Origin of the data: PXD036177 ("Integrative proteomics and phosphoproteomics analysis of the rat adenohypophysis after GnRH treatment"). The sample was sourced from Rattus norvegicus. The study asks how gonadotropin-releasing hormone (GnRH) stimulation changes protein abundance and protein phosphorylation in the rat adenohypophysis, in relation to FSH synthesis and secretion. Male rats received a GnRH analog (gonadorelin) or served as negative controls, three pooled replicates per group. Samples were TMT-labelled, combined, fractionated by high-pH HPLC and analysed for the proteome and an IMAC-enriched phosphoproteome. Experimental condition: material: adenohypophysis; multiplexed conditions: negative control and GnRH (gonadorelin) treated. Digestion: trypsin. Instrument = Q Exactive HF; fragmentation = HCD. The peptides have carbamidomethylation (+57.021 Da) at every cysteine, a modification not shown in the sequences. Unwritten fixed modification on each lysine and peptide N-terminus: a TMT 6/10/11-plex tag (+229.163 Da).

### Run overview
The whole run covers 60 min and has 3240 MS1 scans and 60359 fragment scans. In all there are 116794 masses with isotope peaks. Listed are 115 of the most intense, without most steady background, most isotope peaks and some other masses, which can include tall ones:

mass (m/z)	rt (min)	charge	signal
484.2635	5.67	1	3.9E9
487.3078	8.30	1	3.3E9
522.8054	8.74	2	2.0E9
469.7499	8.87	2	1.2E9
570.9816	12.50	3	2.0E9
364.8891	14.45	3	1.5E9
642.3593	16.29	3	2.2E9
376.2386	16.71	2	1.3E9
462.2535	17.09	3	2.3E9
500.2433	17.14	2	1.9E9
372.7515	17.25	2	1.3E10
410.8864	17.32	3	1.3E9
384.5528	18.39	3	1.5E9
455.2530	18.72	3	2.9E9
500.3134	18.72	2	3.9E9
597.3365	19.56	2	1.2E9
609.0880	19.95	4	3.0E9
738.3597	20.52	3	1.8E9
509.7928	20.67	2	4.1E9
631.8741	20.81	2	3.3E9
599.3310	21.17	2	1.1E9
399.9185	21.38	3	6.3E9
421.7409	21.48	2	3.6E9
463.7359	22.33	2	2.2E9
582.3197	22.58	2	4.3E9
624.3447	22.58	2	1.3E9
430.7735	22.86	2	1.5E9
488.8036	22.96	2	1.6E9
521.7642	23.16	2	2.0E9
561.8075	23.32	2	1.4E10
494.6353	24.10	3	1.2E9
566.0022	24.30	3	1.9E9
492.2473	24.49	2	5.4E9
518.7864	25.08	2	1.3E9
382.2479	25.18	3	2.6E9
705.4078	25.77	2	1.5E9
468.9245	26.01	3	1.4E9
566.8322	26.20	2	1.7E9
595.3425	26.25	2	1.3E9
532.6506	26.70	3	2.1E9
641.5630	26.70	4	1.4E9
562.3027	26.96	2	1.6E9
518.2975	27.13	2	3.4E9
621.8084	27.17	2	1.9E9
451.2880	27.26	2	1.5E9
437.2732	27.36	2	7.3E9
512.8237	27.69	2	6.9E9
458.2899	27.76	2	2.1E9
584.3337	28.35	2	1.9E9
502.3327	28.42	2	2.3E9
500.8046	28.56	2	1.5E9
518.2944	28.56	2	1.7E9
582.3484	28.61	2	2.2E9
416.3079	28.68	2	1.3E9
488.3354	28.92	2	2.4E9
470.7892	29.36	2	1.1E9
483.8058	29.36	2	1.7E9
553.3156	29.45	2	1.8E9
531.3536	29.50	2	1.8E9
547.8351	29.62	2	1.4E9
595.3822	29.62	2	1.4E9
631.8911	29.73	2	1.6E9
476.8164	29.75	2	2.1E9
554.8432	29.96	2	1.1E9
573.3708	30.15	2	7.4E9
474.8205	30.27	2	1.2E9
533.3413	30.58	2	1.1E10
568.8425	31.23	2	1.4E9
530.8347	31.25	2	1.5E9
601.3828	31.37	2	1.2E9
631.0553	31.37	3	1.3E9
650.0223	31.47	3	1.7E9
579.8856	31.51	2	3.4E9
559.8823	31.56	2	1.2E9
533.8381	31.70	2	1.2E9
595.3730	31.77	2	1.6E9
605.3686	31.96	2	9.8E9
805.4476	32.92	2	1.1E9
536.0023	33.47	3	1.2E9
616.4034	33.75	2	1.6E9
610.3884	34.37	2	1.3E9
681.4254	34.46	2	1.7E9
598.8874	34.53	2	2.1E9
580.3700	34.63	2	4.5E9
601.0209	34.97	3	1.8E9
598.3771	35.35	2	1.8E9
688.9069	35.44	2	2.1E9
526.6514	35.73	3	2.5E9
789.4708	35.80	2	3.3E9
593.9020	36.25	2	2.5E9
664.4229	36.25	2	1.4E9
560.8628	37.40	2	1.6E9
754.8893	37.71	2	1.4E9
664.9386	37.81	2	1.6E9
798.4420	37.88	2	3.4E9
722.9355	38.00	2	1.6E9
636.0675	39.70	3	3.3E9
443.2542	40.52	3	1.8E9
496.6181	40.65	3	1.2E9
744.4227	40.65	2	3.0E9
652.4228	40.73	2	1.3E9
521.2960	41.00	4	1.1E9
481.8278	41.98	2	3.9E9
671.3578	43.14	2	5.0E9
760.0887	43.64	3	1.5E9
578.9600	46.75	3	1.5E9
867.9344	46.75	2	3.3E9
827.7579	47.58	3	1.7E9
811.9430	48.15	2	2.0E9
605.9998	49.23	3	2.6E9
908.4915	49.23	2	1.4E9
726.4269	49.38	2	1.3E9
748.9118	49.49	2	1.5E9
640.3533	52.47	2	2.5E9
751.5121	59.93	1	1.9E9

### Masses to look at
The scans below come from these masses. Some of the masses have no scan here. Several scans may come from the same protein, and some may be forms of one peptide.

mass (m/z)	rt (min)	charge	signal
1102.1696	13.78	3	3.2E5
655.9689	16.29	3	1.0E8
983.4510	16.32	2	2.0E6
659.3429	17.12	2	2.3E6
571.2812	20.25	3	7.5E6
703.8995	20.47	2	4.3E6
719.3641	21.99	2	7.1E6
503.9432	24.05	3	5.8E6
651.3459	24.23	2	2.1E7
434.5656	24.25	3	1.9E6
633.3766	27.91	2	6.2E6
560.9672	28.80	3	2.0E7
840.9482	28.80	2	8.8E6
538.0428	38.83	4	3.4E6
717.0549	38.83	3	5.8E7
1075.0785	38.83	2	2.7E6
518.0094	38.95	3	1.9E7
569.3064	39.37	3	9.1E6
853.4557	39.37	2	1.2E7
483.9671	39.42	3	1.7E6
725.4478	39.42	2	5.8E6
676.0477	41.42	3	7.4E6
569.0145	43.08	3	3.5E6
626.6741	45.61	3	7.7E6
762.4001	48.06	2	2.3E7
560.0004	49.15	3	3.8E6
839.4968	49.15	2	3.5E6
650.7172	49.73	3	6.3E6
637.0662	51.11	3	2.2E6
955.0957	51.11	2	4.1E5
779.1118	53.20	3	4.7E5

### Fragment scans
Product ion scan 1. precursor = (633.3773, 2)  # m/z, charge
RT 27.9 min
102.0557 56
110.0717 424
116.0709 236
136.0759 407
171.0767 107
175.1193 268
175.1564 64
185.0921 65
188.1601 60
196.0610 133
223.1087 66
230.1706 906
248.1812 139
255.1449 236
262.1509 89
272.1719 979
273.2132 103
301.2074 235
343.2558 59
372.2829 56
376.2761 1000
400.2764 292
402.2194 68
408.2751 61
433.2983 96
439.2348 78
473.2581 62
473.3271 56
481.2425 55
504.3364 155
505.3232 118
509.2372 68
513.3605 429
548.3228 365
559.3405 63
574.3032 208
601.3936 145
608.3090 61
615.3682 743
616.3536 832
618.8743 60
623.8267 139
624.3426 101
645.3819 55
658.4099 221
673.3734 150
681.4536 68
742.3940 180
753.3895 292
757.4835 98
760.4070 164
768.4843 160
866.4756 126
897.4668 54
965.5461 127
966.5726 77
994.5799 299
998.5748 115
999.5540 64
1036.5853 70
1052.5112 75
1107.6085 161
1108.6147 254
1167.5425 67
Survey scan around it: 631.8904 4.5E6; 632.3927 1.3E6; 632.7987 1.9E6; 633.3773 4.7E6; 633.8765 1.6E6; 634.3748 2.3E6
First choice: AVLPASPEPR
P(correct): 0.99
Not ruled out: nothing close
Protein: Chromosome alignment-maintaining phosphoprotein 1 (Champ1, A6IWF8)
Fragment assignments: 102.0557 [E immonium] | 175.1193 [y1] | 230.1706 [cleaved tag] | 255.1449 [y2-NH3] | 272.1719 [y2] | 273.2132 [a1] | 301.2074 [b1] | 372.2829 [a2] | 400.2764 [b2] | 481.2425 [y4-NH3] | 513.3605 [b3] | 681.4536 [b5] | 753.3895 [y7] | 768.4843 [b6] | 866.4756 [y8] | 965.5461 [y9] | 994.5799 [b8]

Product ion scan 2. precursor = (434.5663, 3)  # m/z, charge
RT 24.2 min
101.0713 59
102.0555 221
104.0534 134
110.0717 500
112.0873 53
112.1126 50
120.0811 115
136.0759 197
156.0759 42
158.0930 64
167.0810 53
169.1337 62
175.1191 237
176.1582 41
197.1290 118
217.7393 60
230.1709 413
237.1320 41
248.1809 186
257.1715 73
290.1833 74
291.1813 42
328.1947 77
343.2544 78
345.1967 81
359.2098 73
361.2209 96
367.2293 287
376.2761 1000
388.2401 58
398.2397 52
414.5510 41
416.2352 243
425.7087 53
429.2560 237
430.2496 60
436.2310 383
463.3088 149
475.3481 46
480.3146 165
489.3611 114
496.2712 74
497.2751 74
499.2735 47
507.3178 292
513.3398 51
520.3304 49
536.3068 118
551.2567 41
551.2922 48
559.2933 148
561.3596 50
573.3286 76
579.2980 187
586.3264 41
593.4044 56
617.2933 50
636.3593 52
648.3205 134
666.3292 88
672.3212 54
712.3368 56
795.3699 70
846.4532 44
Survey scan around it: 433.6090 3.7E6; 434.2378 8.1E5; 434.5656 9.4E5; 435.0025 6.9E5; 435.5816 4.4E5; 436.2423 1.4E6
First choice: DAYSEMK
P(correct): 0.99
Not ruled out: nothing close
Protein: Novel acetylcholine receptor chaperone (Tmem35a, Q6JAM9)
Fragment assignments: 102.0555 [E immonium] | 104.0534 [M immonium] | 136.0759 [Y immonium] | 230.1709 [cleaved tag] | 345.1967 [b1] | 376.2761 [y1] | 388.2401 [a2] | 416.2352 [b2] | 507.3178 [y2] | 579.2980 [b3] | 636.3593 [y3] | 648.3205 [b4-H2O] | 666.3292 [b4] | 795.3699 [b5]

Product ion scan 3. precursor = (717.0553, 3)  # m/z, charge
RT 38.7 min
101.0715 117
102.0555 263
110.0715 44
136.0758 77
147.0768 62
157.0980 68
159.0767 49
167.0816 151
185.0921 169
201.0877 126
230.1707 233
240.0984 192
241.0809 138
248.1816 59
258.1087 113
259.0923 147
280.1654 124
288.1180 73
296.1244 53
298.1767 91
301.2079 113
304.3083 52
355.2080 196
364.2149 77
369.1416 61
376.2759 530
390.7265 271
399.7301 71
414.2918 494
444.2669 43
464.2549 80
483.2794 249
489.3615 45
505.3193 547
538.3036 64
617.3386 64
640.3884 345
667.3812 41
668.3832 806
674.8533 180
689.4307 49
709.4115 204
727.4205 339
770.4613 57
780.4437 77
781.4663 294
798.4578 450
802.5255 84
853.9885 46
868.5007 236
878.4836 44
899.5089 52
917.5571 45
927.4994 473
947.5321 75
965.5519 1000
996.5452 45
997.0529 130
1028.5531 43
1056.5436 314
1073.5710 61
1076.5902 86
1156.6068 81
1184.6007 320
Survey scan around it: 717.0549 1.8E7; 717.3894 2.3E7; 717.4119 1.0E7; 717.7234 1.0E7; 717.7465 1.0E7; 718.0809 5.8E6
First choice: ALPESAEEQPSLYEK
P(correct): 0.99
Not ruled out: nothing close
Protein: Novel acetylcholine receptor chaperone (Tmem35a, Q6JAM9)
Fragment assignments: 101.0715 [Q immonium] | 102.0555 [E immonium] | 136.0758 [Y immonium] | 157.0980 [internal PS-CO] | 159.0767 [internal SA] | 167.0816 [internal PS-H2O] | 185.0921 [internal PS] | 201.0877 [internal AE] | 230.1707 [cleaved tag] | 240.0984 [internal EQ-H2O] | 241.0809 [internal EE-H2O] | 258.1087 [internal EQ] | 259.0923 [internal EE] | 280.1654 [internal PSL-H2O] | 288.1180 [internal ESA] | 298.1767 [internal PSL] | 301.2079 [b1] | 376.2759 [y1] | 414.2918 [b2] | 483.2794 [y6++] | 505.3193 [y2] | 538.3036 [y7-H2O++] | 640.3884 [b4] | 668.3832 [y3] | 709.4115 [b5-H2O] | 727.4205 [b5] | 770.4613 [a6] | 780.4437 [b6-H2O] | 781.4663 [y4] | 798.4578 [b6] | 868.5007 [y5] | 899.5089 [a7] | 927.4994 [b7] | 965.5519 [y6] | 1028.5531 [a8] | 1056.5436 [b8] | 1076.5902 [y7-NH3] | 1156.6068 [a9] | 1184.6007 [b9]

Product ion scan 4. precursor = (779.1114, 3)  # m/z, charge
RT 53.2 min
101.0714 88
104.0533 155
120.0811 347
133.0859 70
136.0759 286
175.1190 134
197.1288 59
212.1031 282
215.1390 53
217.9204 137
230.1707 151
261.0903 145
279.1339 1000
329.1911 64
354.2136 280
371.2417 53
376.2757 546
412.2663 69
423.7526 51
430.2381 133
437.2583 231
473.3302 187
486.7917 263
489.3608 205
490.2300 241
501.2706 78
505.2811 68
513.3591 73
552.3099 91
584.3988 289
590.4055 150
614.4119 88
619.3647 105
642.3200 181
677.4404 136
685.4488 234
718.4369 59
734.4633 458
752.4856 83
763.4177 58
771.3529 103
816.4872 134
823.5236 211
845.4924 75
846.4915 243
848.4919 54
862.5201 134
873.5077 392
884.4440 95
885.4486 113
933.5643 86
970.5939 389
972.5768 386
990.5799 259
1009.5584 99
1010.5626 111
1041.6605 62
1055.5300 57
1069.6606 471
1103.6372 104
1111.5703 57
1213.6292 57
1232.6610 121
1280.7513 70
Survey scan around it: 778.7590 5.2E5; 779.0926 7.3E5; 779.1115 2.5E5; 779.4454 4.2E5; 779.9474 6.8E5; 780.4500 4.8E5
First choice: SIALAMGVMELGAQGSTLK
P(correct): 0.99
Not ruled out: nothing close
Protein: Neuroserpin (Serpini1, Q9JLD2)
Fragment assignments: 101.0714 [Q immonium] | 104.0533 [M immonium] | 230.1707 [cleaved tag] | 376.2757 [y1] | 473.3302 [a3] | 486.7917 [y8-H2O++] | 489.3608 [y2] | 590.4055 [y3] | 614.4119 [b4] | 677.4404 [y4] | 685.4488 [b5] | 734.4633 [y5] | 816.4872 [b6] | 845.4924 [y6-NH3] | 862.5201 [y6] | 873.5077 [b7] | 933.5643 [y7] | 972.5768 [b8] | 990.5799 [y8] | 1232.6610 [b10]

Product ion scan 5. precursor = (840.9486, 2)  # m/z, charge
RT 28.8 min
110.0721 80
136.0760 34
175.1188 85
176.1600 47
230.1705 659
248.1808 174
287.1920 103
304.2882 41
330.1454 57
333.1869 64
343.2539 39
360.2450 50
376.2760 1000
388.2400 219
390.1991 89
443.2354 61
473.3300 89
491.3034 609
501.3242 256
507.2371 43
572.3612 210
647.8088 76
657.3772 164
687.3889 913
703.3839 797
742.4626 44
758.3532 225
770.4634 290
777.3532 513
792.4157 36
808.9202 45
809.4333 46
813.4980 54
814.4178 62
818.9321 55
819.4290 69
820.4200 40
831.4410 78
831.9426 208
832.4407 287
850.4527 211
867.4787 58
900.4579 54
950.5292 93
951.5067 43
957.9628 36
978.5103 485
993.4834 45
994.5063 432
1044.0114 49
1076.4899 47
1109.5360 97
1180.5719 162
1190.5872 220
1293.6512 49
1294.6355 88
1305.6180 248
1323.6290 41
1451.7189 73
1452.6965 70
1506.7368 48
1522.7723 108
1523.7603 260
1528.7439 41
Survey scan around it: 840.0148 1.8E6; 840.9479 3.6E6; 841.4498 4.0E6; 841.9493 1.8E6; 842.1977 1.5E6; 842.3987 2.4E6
First choice: GTIADYQPDDK
P(correct): 0.99
Not ruled out: nothing close
Protein: Plakophilin-2 (Pkp2, F1M7L9)
Fragment assignments: 136.0760 [Y immonium] | 230.1705 [cleaved tag] | 287.1920 [b1] | 360.2450 [a2] | 376.2760 [y1] | 388.2400 [b2] | 473.3300 [a3] | 491.3034 [y2] | 501.3242 [b3] | 572.3612 [b4] | 687.3889 [b5] | 703.3839 [y4] | 814.4178 [y5-NH3] | 831.4410 [y5] | 831.9426 [prec-H2O++] | 832.4407 [prec-NH3++] | 850.4527 [b6] | 978.5103 [b7] | 994.5063 [y6] | 1109.5360 [y7] | 1180.5719 [y8] | 1190.5872 [b9] | 1293.6512 [y9] | 1305.6180 [b10]

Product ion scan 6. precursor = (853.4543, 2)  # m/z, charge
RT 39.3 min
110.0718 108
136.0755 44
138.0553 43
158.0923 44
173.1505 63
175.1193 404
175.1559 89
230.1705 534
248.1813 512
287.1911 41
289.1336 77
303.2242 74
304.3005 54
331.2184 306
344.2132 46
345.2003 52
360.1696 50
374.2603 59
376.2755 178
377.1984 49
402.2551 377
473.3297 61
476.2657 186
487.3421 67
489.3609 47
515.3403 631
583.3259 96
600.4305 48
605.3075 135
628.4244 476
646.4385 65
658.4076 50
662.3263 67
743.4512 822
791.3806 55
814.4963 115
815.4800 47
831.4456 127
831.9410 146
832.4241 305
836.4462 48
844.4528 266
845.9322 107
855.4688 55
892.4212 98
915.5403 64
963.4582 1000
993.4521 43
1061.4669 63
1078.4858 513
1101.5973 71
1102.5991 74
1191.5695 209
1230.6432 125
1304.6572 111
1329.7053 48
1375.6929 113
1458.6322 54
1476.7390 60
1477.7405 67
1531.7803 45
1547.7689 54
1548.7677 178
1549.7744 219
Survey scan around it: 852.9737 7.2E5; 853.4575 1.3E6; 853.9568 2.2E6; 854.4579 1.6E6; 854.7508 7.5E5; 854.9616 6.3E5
First choice: TALIN[+0.9840]ATGEEVAMR
P(correct): 0.99
Not ruled out: nothing close
Protein: Prelamin-A/C (Lmna, P48679)
Fragment assignments: 158.0923 [y1-NH3] | 175.1193 [y1] | 230.1705 [cleaved tag] | 289.1336 [y2-NH3] | 303.2242 [a1] | 331.2184 [b1] | 360.1696 [y3-NH3] | 374.2603 [a2] | 377.1984 [y3] | 402.2551 [b2] | 476.2657 [y4] | 487.3421 [a3] | 515.3403 [b3] | 600.4305 [a4] | 605.3075 [y5] | 628.4244 [b4] | 743.4512 [b5] | 791.3806 [y7] | 814.4963 [b6] | 844.4528 [prec-H2O++] | 892.4212 [y8] | 915.5403 [b7] | 963.4582 [y9] | 1061.4669 [y10-NH3] | 1078.4858 [y10] | 1101.5973 [b9] | 1102.5991 [b9 M+1] | 1191.5695 [y11] | 1230.6432 [b10] | 1304.6572 [y12] | 1329.7053 [b11] | 1375.6929 [y13] | 1531.7803 [b13]

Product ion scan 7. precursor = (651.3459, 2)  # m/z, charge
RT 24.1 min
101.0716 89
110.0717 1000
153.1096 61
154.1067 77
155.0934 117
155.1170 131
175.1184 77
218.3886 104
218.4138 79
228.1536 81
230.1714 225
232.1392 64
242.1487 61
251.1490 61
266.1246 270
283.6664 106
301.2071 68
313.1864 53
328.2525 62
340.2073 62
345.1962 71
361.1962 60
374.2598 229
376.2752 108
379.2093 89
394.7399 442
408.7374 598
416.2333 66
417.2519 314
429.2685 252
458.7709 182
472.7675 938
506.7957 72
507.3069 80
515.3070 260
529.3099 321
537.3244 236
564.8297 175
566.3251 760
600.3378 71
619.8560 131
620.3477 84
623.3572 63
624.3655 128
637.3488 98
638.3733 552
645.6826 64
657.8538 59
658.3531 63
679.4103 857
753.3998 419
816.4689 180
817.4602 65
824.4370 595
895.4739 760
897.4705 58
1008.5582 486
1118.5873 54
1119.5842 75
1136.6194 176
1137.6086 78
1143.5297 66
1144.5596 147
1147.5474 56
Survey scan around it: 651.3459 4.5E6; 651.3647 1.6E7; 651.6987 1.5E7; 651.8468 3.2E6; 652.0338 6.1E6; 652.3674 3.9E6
Same neutral mass as scan 2, at another charge and at about the same time. Shared peaks include scan 2's b1, b2, y1 and y2.
First choice: DAYSEMK
P(correct): 0.90
Not ruled out: nothing close
Protein: Novel acetylcholine receptor chaperone (Tmem35a, Q6JAM9)
Fragment assignments: 230.1714 [cleaved tag] | 345.1962 [b1] | 376.2752 [y1] | 416.2333 [b2] | 507.3069 [y2]

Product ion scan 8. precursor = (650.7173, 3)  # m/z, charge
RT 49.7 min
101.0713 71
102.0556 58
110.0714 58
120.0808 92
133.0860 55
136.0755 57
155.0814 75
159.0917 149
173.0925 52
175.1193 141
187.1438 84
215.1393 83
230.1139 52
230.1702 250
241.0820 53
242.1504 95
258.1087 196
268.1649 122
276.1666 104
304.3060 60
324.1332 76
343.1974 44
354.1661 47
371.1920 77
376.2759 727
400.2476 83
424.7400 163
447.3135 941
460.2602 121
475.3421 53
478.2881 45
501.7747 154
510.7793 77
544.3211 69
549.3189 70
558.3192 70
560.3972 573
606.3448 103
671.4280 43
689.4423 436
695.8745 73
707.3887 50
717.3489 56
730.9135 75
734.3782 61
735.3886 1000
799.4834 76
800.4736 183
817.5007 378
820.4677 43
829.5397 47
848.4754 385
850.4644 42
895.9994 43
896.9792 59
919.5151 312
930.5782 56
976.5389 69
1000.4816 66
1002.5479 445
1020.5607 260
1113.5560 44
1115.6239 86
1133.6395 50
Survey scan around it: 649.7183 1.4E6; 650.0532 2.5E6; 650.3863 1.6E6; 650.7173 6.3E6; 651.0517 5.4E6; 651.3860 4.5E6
First choice: FTAGEIATIQELAK
P(correct): 0.99
Not ruled out: nothing close
Protein: Intraflagellar transport associated protein (Iftap, A0ABK0L9T8)
Fragment assignments: 101.0713 [Q immonium] | 102.0556 [E immonium] | 120.0808 [F immonium] | 155.0814 [internal TA-H2O] | 173.0925 [internal TA] | 187.1438 [internal TI-CO] | 215.1393 [internal TI] | 230.1139 [internal TAG] | 230.1702 [cleaved tag] | 242.1504 [internal IQ] | 258.1087 [internal QE] | 343.1974 [internal TIQ] | 371.1920 [internal IQE] | 376.2759 [y1] | 400.2476 [y5-H2O++] | 447.3135 [y2] | 478.2881 [b2] | 549.3189 [b3] | 560.3972 [y3] | 606.3448 [b4] | 671.4280 [y4-H2O] | 689.4423 [y4] | 707.3887 [a5] | 735.3886 [b5] | 799.4834 [y5-H2O] | 800.4736 [y5-NH3] | 817.5007 [y5] | 848.4754 [b6] | 919.5151 [b7] | 930.5782 [y6] | 1002.5479 [b8-H2O] | 1020.5607 [b8] | 1115.6239 [b9-H2O] | 1133.6395 [b9]

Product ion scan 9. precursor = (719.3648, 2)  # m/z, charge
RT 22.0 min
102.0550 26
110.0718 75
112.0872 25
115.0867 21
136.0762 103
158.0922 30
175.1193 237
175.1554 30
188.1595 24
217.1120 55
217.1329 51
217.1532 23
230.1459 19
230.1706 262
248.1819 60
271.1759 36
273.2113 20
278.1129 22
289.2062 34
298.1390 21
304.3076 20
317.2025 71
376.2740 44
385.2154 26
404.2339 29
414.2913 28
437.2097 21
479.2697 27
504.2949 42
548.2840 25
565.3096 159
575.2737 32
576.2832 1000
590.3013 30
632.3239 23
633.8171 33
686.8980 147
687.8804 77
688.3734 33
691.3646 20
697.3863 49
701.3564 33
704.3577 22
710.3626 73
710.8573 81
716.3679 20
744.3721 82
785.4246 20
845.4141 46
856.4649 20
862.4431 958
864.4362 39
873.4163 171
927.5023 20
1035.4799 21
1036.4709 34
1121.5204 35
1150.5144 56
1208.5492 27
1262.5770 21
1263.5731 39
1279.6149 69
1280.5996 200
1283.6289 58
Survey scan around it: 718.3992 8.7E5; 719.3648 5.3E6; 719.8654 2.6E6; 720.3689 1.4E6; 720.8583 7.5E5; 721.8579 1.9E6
First choice: SSGDPAEYNLR
P(correct): 0.99
Not ruled out: nothing close
Protein: Prelamin-A/C (Lmna, P48679)
Fragment assignments: 102.0550 [E immonium] | 112.0872 [R-NH3 immonium] | 136.0762 [Y immonium] | 158.0922 [y1-NH3] | 175.1193 [y1] | 230.1706 [cleaved tag] | 271.1759 [y2-NH3] | 278.1129 [internal YN] | 289.2062 [a1] | 298.1390 [internal PAE] | 317.2025 [b1] | 385.2154 [y3-NH3] | 404.2339 [b2] | 548.2840 [y4-NH3] | 565.3096 [y4] | 576.2832 [b4] | 710.3626 [prec-H2O++] | 744.3721 [b6] | 845.4141 [y7-NH3] | 862.4431 [y7] | 873.4163 [b7] | 1036.4709 [b8] | 1121.5204 [y10] | 1150.5144 [b9]

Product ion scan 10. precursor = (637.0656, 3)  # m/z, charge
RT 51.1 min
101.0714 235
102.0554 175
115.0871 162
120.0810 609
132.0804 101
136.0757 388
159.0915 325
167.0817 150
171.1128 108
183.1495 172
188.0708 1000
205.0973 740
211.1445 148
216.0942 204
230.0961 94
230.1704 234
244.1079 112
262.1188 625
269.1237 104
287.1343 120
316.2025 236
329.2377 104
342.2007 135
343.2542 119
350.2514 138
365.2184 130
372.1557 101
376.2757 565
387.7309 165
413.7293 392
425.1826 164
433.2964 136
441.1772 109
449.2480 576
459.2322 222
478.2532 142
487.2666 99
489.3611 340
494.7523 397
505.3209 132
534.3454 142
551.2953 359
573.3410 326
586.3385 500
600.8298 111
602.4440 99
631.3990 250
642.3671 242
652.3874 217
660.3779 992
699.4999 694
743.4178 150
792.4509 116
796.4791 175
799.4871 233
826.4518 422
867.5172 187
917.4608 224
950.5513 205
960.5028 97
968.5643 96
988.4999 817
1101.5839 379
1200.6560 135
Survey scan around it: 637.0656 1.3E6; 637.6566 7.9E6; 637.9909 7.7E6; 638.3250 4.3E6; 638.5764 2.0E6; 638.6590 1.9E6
First choice: QEVPLATLEPLLK
P(correct): 0.99
Not ruled out: nothing close
Protein: Neuroserpin (Serpini1, Q9JLD2)
Fragment assignments: 101.0714 [Q immonium] | 102.0554 [E immonium] | 230.1704 [cleaved tag] | 350.2514 [y4++] | 376.2757 [y1] | 487.2666 [b2] | 489.3611 [y2] | 586.3385 [b3] | 602.4440 [y3] | 631.3990 [prec-NH3+++] | 699.4999 [y4] | 796.4791 [b5] | 867.5172 [b6] | 950.5513 [b7-H2O] | 968.5643 [b7]

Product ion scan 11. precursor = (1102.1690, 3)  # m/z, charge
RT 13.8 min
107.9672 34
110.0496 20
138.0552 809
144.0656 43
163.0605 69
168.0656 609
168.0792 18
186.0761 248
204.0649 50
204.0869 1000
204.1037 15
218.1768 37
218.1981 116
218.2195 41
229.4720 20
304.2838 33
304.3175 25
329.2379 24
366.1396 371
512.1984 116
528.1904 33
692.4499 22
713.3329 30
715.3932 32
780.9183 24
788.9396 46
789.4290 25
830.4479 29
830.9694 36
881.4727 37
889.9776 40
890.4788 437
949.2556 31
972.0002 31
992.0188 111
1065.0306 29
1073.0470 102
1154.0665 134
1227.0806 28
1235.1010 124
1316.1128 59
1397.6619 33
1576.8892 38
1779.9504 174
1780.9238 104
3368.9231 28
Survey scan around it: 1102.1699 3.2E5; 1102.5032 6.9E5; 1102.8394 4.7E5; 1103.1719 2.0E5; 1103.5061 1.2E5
First choice: no reliable match

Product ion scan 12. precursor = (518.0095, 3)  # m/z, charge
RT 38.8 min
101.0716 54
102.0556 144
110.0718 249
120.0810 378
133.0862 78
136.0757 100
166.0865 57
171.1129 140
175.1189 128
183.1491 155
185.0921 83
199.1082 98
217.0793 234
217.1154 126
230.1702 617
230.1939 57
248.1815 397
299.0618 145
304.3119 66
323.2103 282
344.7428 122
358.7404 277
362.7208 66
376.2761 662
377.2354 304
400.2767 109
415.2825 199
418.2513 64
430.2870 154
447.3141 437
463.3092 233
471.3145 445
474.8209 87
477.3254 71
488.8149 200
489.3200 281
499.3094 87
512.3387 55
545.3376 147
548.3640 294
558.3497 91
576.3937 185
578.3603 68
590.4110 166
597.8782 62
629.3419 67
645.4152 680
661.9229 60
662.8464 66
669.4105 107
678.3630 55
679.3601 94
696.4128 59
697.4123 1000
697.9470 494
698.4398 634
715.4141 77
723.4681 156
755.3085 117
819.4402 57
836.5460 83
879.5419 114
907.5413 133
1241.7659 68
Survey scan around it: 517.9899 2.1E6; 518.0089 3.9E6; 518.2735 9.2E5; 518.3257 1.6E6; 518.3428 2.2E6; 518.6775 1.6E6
First choice: KELFLSK
P(correct): 0.85
Not ruled out: anything else (0.15)
Protein: Neuroserpin (Serpini1, Q9JLD2)
Fragment assignments: 102.0556 [E immonium] | 120.0810 [F immonium] | 230.1702 [cleaved tag] | 358.7404 [b2++] | 376.2761 [y1] | 415.2825 [b3++] | 463.3092 [y2] | 488.8149 [b4++] | 512.3387 [prec-NH3+++] | 576.3937 [y3] | 723.4681 [y4] | 836.5460 [y5]

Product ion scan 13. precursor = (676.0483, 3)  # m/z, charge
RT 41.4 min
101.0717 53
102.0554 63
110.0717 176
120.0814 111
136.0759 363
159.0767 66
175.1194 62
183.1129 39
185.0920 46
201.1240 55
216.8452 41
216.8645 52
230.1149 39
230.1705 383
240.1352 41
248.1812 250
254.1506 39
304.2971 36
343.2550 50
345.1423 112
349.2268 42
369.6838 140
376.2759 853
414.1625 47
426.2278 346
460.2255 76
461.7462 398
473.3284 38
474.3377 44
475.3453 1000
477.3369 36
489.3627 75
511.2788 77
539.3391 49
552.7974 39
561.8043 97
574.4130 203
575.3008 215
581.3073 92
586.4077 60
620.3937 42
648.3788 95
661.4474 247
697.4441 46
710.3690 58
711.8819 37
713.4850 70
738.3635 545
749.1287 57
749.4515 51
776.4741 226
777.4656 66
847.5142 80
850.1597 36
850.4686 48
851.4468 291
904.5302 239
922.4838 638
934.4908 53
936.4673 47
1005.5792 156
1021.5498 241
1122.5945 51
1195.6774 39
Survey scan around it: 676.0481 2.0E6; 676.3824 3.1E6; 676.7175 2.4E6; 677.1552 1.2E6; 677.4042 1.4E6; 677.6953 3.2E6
First choice: SSGNYLAVTGADSVVK
P(correct): 0.99
Not ruled out: nothing close
Protein: WD repeat-containing protein 19 (Wdr19, F1LV01)
Fragment assignments: 136.0759 [Y immonium] | 159.0767 [internal TG] | 183.1129 [internal VT-H2O] | 201.1240 [internal VT] | 230.1149 [internal TGA] | 230.1705 [cleaved tag] | 345.1423 [internal TGAD] | 376.2759 [y1] | 475.3453 [y2] | 574.4130 [y3] | 575.3008 [b4] | 661.4474 [y4] | 710.3690 [a5] | 738.3635 [b5] | 776.4741 [y5] | 847.5142 [y6] | 851.4468 [b6] | 904.5302 [y7] | 922.4838 [b7] | 1005.5792 [y8] | 1021.5498 [b8] | 1122.5945 [b9]

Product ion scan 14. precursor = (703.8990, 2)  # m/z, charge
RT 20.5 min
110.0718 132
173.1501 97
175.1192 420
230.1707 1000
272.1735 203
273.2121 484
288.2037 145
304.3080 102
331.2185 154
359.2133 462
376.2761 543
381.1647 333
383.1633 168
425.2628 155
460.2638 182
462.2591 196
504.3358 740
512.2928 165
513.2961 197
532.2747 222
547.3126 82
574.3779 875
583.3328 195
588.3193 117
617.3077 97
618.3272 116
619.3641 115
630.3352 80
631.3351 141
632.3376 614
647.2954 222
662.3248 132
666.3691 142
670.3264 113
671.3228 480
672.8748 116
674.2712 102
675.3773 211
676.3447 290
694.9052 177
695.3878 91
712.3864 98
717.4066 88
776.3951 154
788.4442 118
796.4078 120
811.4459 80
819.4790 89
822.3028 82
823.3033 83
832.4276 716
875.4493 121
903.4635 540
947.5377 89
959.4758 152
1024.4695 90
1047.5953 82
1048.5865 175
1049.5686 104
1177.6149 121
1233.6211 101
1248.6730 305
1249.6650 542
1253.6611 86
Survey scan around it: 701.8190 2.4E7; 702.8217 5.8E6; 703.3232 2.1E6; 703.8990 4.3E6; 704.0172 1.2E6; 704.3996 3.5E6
First choice: ETQSLDGAK
P(correct): 0.99
Not ruled out: nothing close
Protein: WD repeat-containing protein 19 (Wdr19, F1LV01)
Fragment assignments: 230.1707 [cleaved tag] | 331.2185 [a1] | 359.2133 [b1] | 376.2761 [y1] | 460.2638 [b2] | 504.3358 [y3] | 588.3193 [b3] | 619.3641 [y4] | 695.3878 [prec-NH3++] | 788.4442 [b5] | 819.4790 [y6] | 903.4635 [b6] | 947.5377 [y7] | 1048.5865 [y8]

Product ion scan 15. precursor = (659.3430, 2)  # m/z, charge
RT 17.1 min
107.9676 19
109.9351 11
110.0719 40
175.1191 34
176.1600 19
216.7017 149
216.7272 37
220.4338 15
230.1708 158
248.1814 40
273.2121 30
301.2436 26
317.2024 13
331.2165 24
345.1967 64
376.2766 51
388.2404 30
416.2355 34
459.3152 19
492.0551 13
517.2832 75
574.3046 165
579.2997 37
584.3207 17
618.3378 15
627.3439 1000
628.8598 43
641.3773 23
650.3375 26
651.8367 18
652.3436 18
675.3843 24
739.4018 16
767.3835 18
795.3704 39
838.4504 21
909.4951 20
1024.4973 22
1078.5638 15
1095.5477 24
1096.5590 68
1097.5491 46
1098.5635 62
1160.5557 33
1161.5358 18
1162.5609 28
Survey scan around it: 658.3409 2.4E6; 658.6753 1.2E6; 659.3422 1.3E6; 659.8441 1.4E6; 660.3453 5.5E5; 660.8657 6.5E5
Relative to scan 7, this peptide measures about 15.99 Da heavier. Shared peaks include that scan's b1, b2 and y1.
First choice: DAYSEM[+15.9949]K
P(correct): 0.90
Not ruled out: nothing close
Protein: Novel acetylcholine receptor chaperone (Tmem35a, Q6JAM9)
Fragment assignments: 230.1708 [cleaved tag] | 317.2024 [a1] | 345.1967 [b1] | 376.2766 [y1] | 388.2404 [a2] | 416.2355 [b2] | 459.3152 [y2-CH4SO] | 579.2997 [b3] | 627.3439 [prec-CH4SO++] | 650.3375 [prec-H2O++] | 652.3436 [y3] | 675.3843 [y4-CH4SO] | 795.3704 [b5] | 838.4504 [y5-CH4SO]

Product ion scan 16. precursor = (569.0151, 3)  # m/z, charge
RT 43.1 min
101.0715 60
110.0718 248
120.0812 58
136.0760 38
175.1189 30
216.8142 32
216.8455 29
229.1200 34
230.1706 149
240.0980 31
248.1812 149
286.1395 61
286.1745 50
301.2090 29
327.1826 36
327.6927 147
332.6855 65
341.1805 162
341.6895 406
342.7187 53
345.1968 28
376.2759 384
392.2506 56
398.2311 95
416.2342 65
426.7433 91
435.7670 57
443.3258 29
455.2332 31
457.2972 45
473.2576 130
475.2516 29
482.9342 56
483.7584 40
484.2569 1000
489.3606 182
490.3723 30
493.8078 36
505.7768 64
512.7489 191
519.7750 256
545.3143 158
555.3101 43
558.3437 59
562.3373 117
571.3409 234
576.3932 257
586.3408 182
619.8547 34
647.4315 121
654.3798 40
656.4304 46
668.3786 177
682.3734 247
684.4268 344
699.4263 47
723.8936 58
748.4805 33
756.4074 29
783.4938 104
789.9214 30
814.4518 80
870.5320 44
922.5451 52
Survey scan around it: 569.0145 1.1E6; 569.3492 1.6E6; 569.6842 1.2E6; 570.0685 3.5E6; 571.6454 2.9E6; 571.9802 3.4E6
First choice: NLNLVSSTASIK
P(correct): 0.99
Not ruled out: nothing close
Protein: Rho GTPase-activating protein 35 (Arhgap35, P81128)
Fragment assignments: 230.1706 [cleaved tag] | 376.2759 [y1] | 457.2972 [b2] | 489.3606 [y2] | 571.3409 [b3] | 576.3932 [y3] | 647.4315 [y4] | 656.4304 [a4] | 684.4268 [b4] | 748.4805 [y5] | 783.4938 [b5] | 870.5320 [b6] | 922.5451 [y7]

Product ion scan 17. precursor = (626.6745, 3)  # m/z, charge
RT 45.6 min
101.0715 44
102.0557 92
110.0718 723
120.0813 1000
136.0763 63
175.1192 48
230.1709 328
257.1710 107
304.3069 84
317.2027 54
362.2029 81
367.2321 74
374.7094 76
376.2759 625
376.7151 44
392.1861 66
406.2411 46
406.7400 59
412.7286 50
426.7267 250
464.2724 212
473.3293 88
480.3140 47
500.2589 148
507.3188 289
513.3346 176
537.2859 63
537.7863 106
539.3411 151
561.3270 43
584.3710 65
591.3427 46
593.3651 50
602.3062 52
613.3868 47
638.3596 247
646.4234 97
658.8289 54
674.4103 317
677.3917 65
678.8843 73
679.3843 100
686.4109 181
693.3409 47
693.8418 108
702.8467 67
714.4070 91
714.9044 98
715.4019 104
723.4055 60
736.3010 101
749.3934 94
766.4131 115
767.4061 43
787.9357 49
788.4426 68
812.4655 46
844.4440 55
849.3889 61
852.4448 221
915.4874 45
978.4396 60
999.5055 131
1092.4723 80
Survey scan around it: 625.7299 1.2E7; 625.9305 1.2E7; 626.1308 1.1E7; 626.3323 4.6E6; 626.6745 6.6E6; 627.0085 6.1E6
First choice: HINEEFLQMMK
P(correct): 0.99
Not ruled out: nothing close
Protein: Neuroserpin (Serpini1, Q9JLD2)
Fragment assignments: 101.0715 [Q immonium] | 102.0557 [E immonium] | 110.0718 [H immonium] | 120.0813 [F immonium] | 230.1709 [cleaved tag] | 362.2029 [b4++] | 367.2321 [b1] | 376.2759 [y1] | 426.7267 [b5++] | 480.3140 [b2] | 500.2589 [b6++] | 507.3188 [y2] | 638.3596 [y3] | 723.4055 [b4] | 749.3934 [y4-NH3] | 766.4131 [y4] | 852.4448 [b5] | 999.5055 [b6]

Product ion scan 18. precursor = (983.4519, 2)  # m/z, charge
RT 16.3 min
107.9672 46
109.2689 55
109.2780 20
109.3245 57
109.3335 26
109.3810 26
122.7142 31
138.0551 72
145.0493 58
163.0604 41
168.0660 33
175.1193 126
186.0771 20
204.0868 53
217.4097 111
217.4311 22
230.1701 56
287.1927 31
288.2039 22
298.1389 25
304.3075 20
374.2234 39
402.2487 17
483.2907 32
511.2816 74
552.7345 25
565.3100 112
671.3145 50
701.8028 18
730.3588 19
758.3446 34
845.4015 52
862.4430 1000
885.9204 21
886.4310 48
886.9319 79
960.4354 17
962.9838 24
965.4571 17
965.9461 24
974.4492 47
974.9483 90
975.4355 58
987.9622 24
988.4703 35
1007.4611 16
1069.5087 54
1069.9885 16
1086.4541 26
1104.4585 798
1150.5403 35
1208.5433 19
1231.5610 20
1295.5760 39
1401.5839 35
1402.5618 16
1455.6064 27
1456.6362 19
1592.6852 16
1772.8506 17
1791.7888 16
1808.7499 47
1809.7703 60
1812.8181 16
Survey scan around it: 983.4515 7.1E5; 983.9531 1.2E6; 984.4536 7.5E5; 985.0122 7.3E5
Relative to scan 9, the neutral mass is about 528.17 Da heavier. The peaks in common include scan 9's y1, y4 and y7. Moved by the same mass: scan 9's b4 to 1104.4585 (b9 here), b7 to 1401.5839 (b12 here).
First choice: GSHCSSSGDPAEYNLR
P(correct): 0.99
Not ruled out: nothing close
Protein: Prelamin-A/C (Lmna, P48679)
Fragment assignments: 175.1193 [y1] | 230.1701 [cleaved tag] | 287.1927 [b1] | 288.2039 [y2] | 298.1389 [internal PAE] | 374.2234 [b2] | 402.2487 [y3] | 483.2907 [a3] | 511.2816 [b3] | 552.7345 [b9++] | 565.3100 [y4] | 671.3145 [b4] | 758.3446 [b5] | 862.4430 [y7] | 960.4354 [y8-NH3] | 974.4492 [prec-H2O++] | 974.9483 [prec-NH3++] | 1086.4541 [b9-H2O] | 1104.4585 [b9] | 1208.5433 [y11] | 1295.5760 [y12] | 1401.5839 [b12] | 1455.6064 [y13] | 1592.6852 [y14] | 1791.7888 [b15]

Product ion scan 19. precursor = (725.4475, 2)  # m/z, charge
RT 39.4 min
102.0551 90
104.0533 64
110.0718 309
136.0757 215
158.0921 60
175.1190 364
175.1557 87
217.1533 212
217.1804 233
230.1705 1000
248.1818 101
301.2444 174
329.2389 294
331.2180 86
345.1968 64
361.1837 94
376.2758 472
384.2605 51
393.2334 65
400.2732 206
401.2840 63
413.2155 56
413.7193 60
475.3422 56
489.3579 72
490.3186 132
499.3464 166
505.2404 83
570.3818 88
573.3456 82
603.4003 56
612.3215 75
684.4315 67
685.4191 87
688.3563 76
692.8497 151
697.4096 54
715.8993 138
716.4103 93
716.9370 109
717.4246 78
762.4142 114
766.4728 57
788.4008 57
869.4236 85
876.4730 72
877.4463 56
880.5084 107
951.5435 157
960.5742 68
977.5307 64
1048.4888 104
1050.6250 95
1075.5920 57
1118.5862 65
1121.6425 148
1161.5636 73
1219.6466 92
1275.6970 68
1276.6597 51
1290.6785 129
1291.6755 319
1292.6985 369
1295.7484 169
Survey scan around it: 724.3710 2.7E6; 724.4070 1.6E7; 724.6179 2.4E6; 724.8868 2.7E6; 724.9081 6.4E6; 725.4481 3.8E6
First choice: VAVANYINK
P(correct): 0.99
Not ruled out: nothing close
Protein: Neuroserpin (Serpini1, Q9JLD2)
Fragment assignments: 136.0757 [Y immonium] | 230.1705 [cleaved tag] | 301.2444 [a1] | 329.2389 [b1] | 376.2758 [y1] | 400.2732 [b2] | 490.3186 [y2] | 499.3464 [b3] | 505.2404 [internal NYIN] | 570.3818 [b4] | 603.4003 [y3] | 684.4315 [b5] | 716.9370 [prec-NH3++] | 766.4728 [y4] | 880.5084 [y5] | 951.5435 [y6] | 960.5742 [b7] | 1050.6250 [y7] | 1121.6425 [y8]

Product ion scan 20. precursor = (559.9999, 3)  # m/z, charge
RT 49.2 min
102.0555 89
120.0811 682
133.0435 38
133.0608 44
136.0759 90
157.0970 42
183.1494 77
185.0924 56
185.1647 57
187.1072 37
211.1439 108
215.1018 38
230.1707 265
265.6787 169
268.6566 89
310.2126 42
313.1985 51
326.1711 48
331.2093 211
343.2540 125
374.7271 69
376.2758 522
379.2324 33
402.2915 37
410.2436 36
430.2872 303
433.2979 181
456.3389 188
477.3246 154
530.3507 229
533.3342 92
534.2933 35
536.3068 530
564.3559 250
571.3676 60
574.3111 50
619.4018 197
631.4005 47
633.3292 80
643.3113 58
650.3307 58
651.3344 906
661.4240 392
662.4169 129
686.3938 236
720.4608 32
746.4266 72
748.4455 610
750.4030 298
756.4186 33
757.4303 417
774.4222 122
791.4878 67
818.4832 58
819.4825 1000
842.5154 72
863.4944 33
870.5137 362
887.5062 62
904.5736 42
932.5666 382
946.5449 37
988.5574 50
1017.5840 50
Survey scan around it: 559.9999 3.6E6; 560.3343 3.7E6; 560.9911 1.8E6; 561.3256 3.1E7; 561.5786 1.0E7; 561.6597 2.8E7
First choice: LLDDALFPSTK
P(correct): 0.99
Not ruled out: nothing close
Protein: Chromosome alignment-maintaining phosphoprotein 1 (Champ1, A6IWF8)
Fragment assignments: 120.0811 [F immonium] | 230.1707 [cleaved tag] | 331.2093 [y4++] | 343.2540 [b1] | 376.2758 [y1] | 456.3389 [b2] | 477.3246 [y2] | 564.3559 [y3] | 571.3676 [b3] | 686.3938 [b4] | 757.4303 [b5] | 842.5154 [a6] | 870.5137 [b6] | 1017.5840 [b7]

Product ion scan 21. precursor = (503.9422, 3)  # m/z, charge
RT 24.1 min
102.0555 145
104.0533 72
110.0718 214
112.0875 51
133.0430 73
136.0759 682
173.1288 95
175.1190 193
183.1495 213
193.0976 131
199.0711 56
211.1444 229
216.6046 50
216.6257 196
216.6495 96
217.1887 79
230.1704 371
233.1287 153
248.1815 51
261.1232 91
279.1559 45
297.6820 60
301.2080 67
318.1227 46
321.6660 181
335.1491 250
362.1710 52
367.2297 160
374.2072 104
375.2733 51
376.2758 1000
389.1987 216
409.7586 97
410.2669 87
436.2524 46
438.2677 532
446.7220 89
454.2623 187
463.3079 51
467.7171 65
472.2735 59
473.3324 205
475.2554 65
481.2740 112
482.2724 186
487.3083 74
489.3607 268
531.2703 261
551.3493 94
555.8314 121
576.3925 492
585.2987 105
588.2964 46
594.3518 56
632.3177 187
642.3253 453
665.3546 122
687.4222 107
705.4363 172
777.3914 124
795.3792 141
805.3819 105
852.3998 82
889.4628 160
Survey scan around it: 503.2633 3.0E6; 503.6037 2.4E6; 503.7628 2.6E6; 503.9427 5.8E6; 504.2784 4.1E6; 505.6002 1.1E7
First choice: HSMGYESLK
P(correct): 0.99
Not ruled out: nothing close
Protein: Neuroserpin (Serpini1, Q9JLD2)
Fragment assignments: 102.0555 [E immonium] | 104.0533 [M immonium] | 110.0718 [H immonium] | 136.0759 [Y immonium] | 230.1704 [cleaved tag] | 321.6660 [b4++] | 367.2297 [b1] | 376.2758 [y1] | 436.2524 [b2-H2O] | 454.2623 [b2] | 467.7171 [b6++] | 489.3607 [y2] | 576.3925 [y3] | 585.2987 [b3] | 642.3253 [b4] | 687.4222 [y4-H2O] | 705.4363 [y4] | 777.3914 [a5] | 805.3819 [b5]

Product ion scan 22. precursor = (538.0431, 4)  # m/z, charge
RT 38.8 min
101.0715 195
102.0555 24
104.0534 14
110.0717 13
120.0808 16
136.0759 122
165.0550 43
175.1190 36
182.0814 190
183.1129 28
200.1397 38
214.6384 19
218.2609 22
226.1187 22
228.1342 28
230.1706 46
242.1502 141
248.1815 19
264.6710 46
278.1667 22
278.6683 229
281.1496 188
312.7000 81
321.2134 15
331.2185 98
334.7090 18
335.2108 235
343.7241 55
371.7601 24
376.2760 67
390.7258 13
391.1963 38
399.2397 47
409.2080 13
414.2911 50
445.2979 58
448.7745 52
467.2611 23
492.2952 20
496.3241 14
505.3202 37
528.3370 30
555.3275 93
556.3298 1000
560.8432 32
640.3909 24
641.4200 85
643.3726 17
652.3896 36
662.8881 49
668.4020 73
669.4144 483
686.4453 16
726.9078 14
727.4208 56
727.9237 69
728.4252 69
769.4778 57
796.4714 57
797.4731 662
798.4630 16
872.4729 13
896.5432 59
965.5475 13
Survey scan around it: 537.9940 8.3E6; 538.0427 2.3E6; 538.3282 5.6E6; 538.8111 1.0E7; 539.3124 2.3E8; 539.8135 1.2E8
Same neutral mass as scan 3, at another charge and at about the same time. The peaks in common include scan 3's b2, b4, b5, b6, y1, y2 and y6.
First choice: ALPESAEEQPSLYEK
P(correct): 0.90
Not ruled out: nothing close
Protein: Novel acetylcholine receptor chaperone (Tmem35a, Q6JAM9)
Fragment assignments: 101.0715 [Q immonium] | 102.0555 [E immonium] | 136.0759 [Y immonium] | 230.1706 [cleaved tag] | 376.2760 [y1] | 414.2911 [b2] | 505.3202 [y2] | 640.3909 [b4] | 727.4208 [b5] | 798.4630 [b6] | 965.5475 [y6]

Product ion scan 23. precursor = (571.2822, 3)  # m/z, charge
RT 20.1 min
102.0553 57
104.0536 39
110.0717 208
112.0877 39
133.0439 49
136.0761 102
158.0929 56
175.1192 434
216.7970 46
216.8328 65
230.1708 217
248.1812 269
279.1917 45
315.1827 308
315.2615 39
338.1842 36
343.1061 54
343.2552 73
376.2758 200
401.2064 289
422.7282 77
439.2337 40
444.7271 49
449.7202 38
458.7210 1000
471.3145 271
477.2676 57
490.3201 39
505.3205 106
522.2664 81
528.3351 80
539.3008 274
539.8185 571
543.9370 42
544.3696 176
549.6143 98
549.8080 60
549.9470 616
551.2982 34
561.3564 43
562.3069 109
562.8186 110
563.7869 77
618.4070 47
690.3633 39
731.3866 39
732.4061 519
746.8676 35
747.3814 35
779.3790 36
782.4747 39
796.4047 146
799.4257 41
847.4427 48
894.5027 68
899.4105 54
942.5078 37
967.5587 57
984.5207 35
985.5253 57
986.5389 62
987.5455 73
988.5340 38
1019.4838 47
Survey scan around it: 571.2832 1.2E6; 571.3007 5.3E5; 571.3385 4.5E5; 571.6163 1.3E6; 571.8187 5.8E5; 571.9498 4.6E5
First choice: RQN[+0.9840]GDDPLM[+15.9949]TYR
P(correct): 0.90
Not ruled out: RQ[+0.9840]NGDDPLM[+15.9949]TYR (0.05)
Too few site-determining ions to place the modification firmly.
Protein: Prelamin-A/C (Lmna, P48679)
Fragment assignments, assuming the first: 104.0536 [M immonium] | 112.0877 [R-NH3 immonium] | 136.0761 [Y immonium] | 158.0929 [y1-NH3] | 175.1192 [y1] | 230.1708 [cleaved tag] | 315.1827 [b3++] | 338.1842 [y2] | 401.2064 [b5++] | 439.2337 [y3] | 449.7202 [b6-H2O++] | 458.7210 [b6++] | 522.2664 [y4-CH4SO] | 549.9470 [prec-CH4SO+++] | 563.7869 [b8++] | 732.4061 [y6-CH4SO] | 779.3790 [y6-NH3] | 796.4047 [y6] | 899.4105 [b6-NH3] | 1019.4838 [y9-CH4SO]

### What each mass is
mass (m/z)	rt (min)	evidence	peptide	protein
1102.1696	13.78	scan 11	unlabelled	-
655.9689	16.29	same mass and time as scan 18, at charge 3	GSHCSSSGDPAEYNLR	Lmna
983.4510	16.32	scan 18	GSHCSSSGDPAEYNLR	Lmna
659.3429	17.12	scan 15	DAYSEM[+15.9949]K	Tmem35a
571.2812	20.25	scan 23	RQN[+0.9840]GDDPLM[+15.9949]TYR (site uncertain)	Lmna
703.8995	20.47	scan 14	ETQSLDGAK	Wdr19
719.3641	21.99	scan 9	SSGDPAEYNLR	Lmna
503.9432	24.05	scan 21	HSMGYESLK	Serpini1
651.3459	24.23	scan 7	DAYSEMK	Tmem35a
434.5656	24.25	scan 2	DAYSEMK	Tmem35a
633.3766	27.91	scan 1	AVLPASPEPR	Champ1
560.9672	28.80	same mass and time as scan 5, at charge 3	GTIADYQPDDK	Pkp2
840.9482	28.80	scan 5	GTIADYQPDDK	Pkp2
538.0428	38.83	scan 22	ALPESAEEQPSLYEK	Tmem35a
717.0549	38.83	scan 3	ALPESAEEQPSLYEK	Tmem35a
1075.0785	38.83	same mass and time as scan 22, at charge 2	ALPESAEEQPSLYEK	Tmem35a
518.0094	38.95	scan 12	KELFLSK	Serpini1
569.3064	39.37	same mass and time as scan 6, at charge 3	TALIN[+0.9840]ATGEEVAMR	Lmna
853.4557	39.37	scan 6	TALIN[+0.9840]ATGEEVAMR	Lmna
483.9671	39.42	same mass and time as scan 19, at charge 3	VAVANYINK	Serpini1
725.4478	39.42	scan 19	VAVANYINK	Serpini1
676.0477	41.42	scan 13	SSGNYLAVTGADSVVK	Wdr19
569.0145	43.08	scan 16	NLNLVSSTASIK	Arhgap35
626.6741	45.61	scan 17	HINEEFLQMMK	Serpini1
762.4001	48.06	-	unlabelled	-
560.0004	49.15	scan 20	LLDDALFPSTK	Champ1
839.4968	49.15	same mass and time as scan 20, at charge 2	LLDDALFPSTK	Champ1
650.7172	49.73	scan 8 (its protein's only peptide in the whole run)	FTAGEIATIQELAK	Iftap (rests on one peptide)
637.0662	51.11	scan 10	QEVPLATLEPLLK	Serpini1
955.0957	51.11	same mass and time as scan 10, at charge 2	QEVPLATLEPLLK	Serpini1
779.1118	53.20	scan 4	SIALAMGVMELGAQGSTLK	Serpini1

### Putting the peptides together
- Scans 1 and 20: 2 peptides of Chromosome alignment-maintaining phosphoprotein 1 (Champ1, A6IWF8). These scans cover residues 527-536 and 597-607 of its 801 residues.
- Scans 2, 3, 7, 15 and 22: 2 peptides of Novel acetylcholine receptor chaperone (Tmem35a, Q6JAM9). These scans cover residues 35-41 and 144-158 of its 167 residues.
- Scans 4, 10, 12, 17, 19 and 21: 6 peptides of Neuroserpin (Serpini1, Q9JLD2). These scans cover residues 52-70, 74-82, 119-129, 145-153, 260-272 and 329-335 of its 410 residues.
- Scans 6, 9, 18 and 23: 4 peptides of Prelamin-A/C (Lmna, P48679). These scans cover residues 471-482, 528-541 and 569-584 of its 665 residues.
- Scans 13 and 14: 2 peptides of WD repeat-containing protein 19 (Wdr19, F1LV01). These scans cover residues 24-39 and 947-955 of its 1341 residues.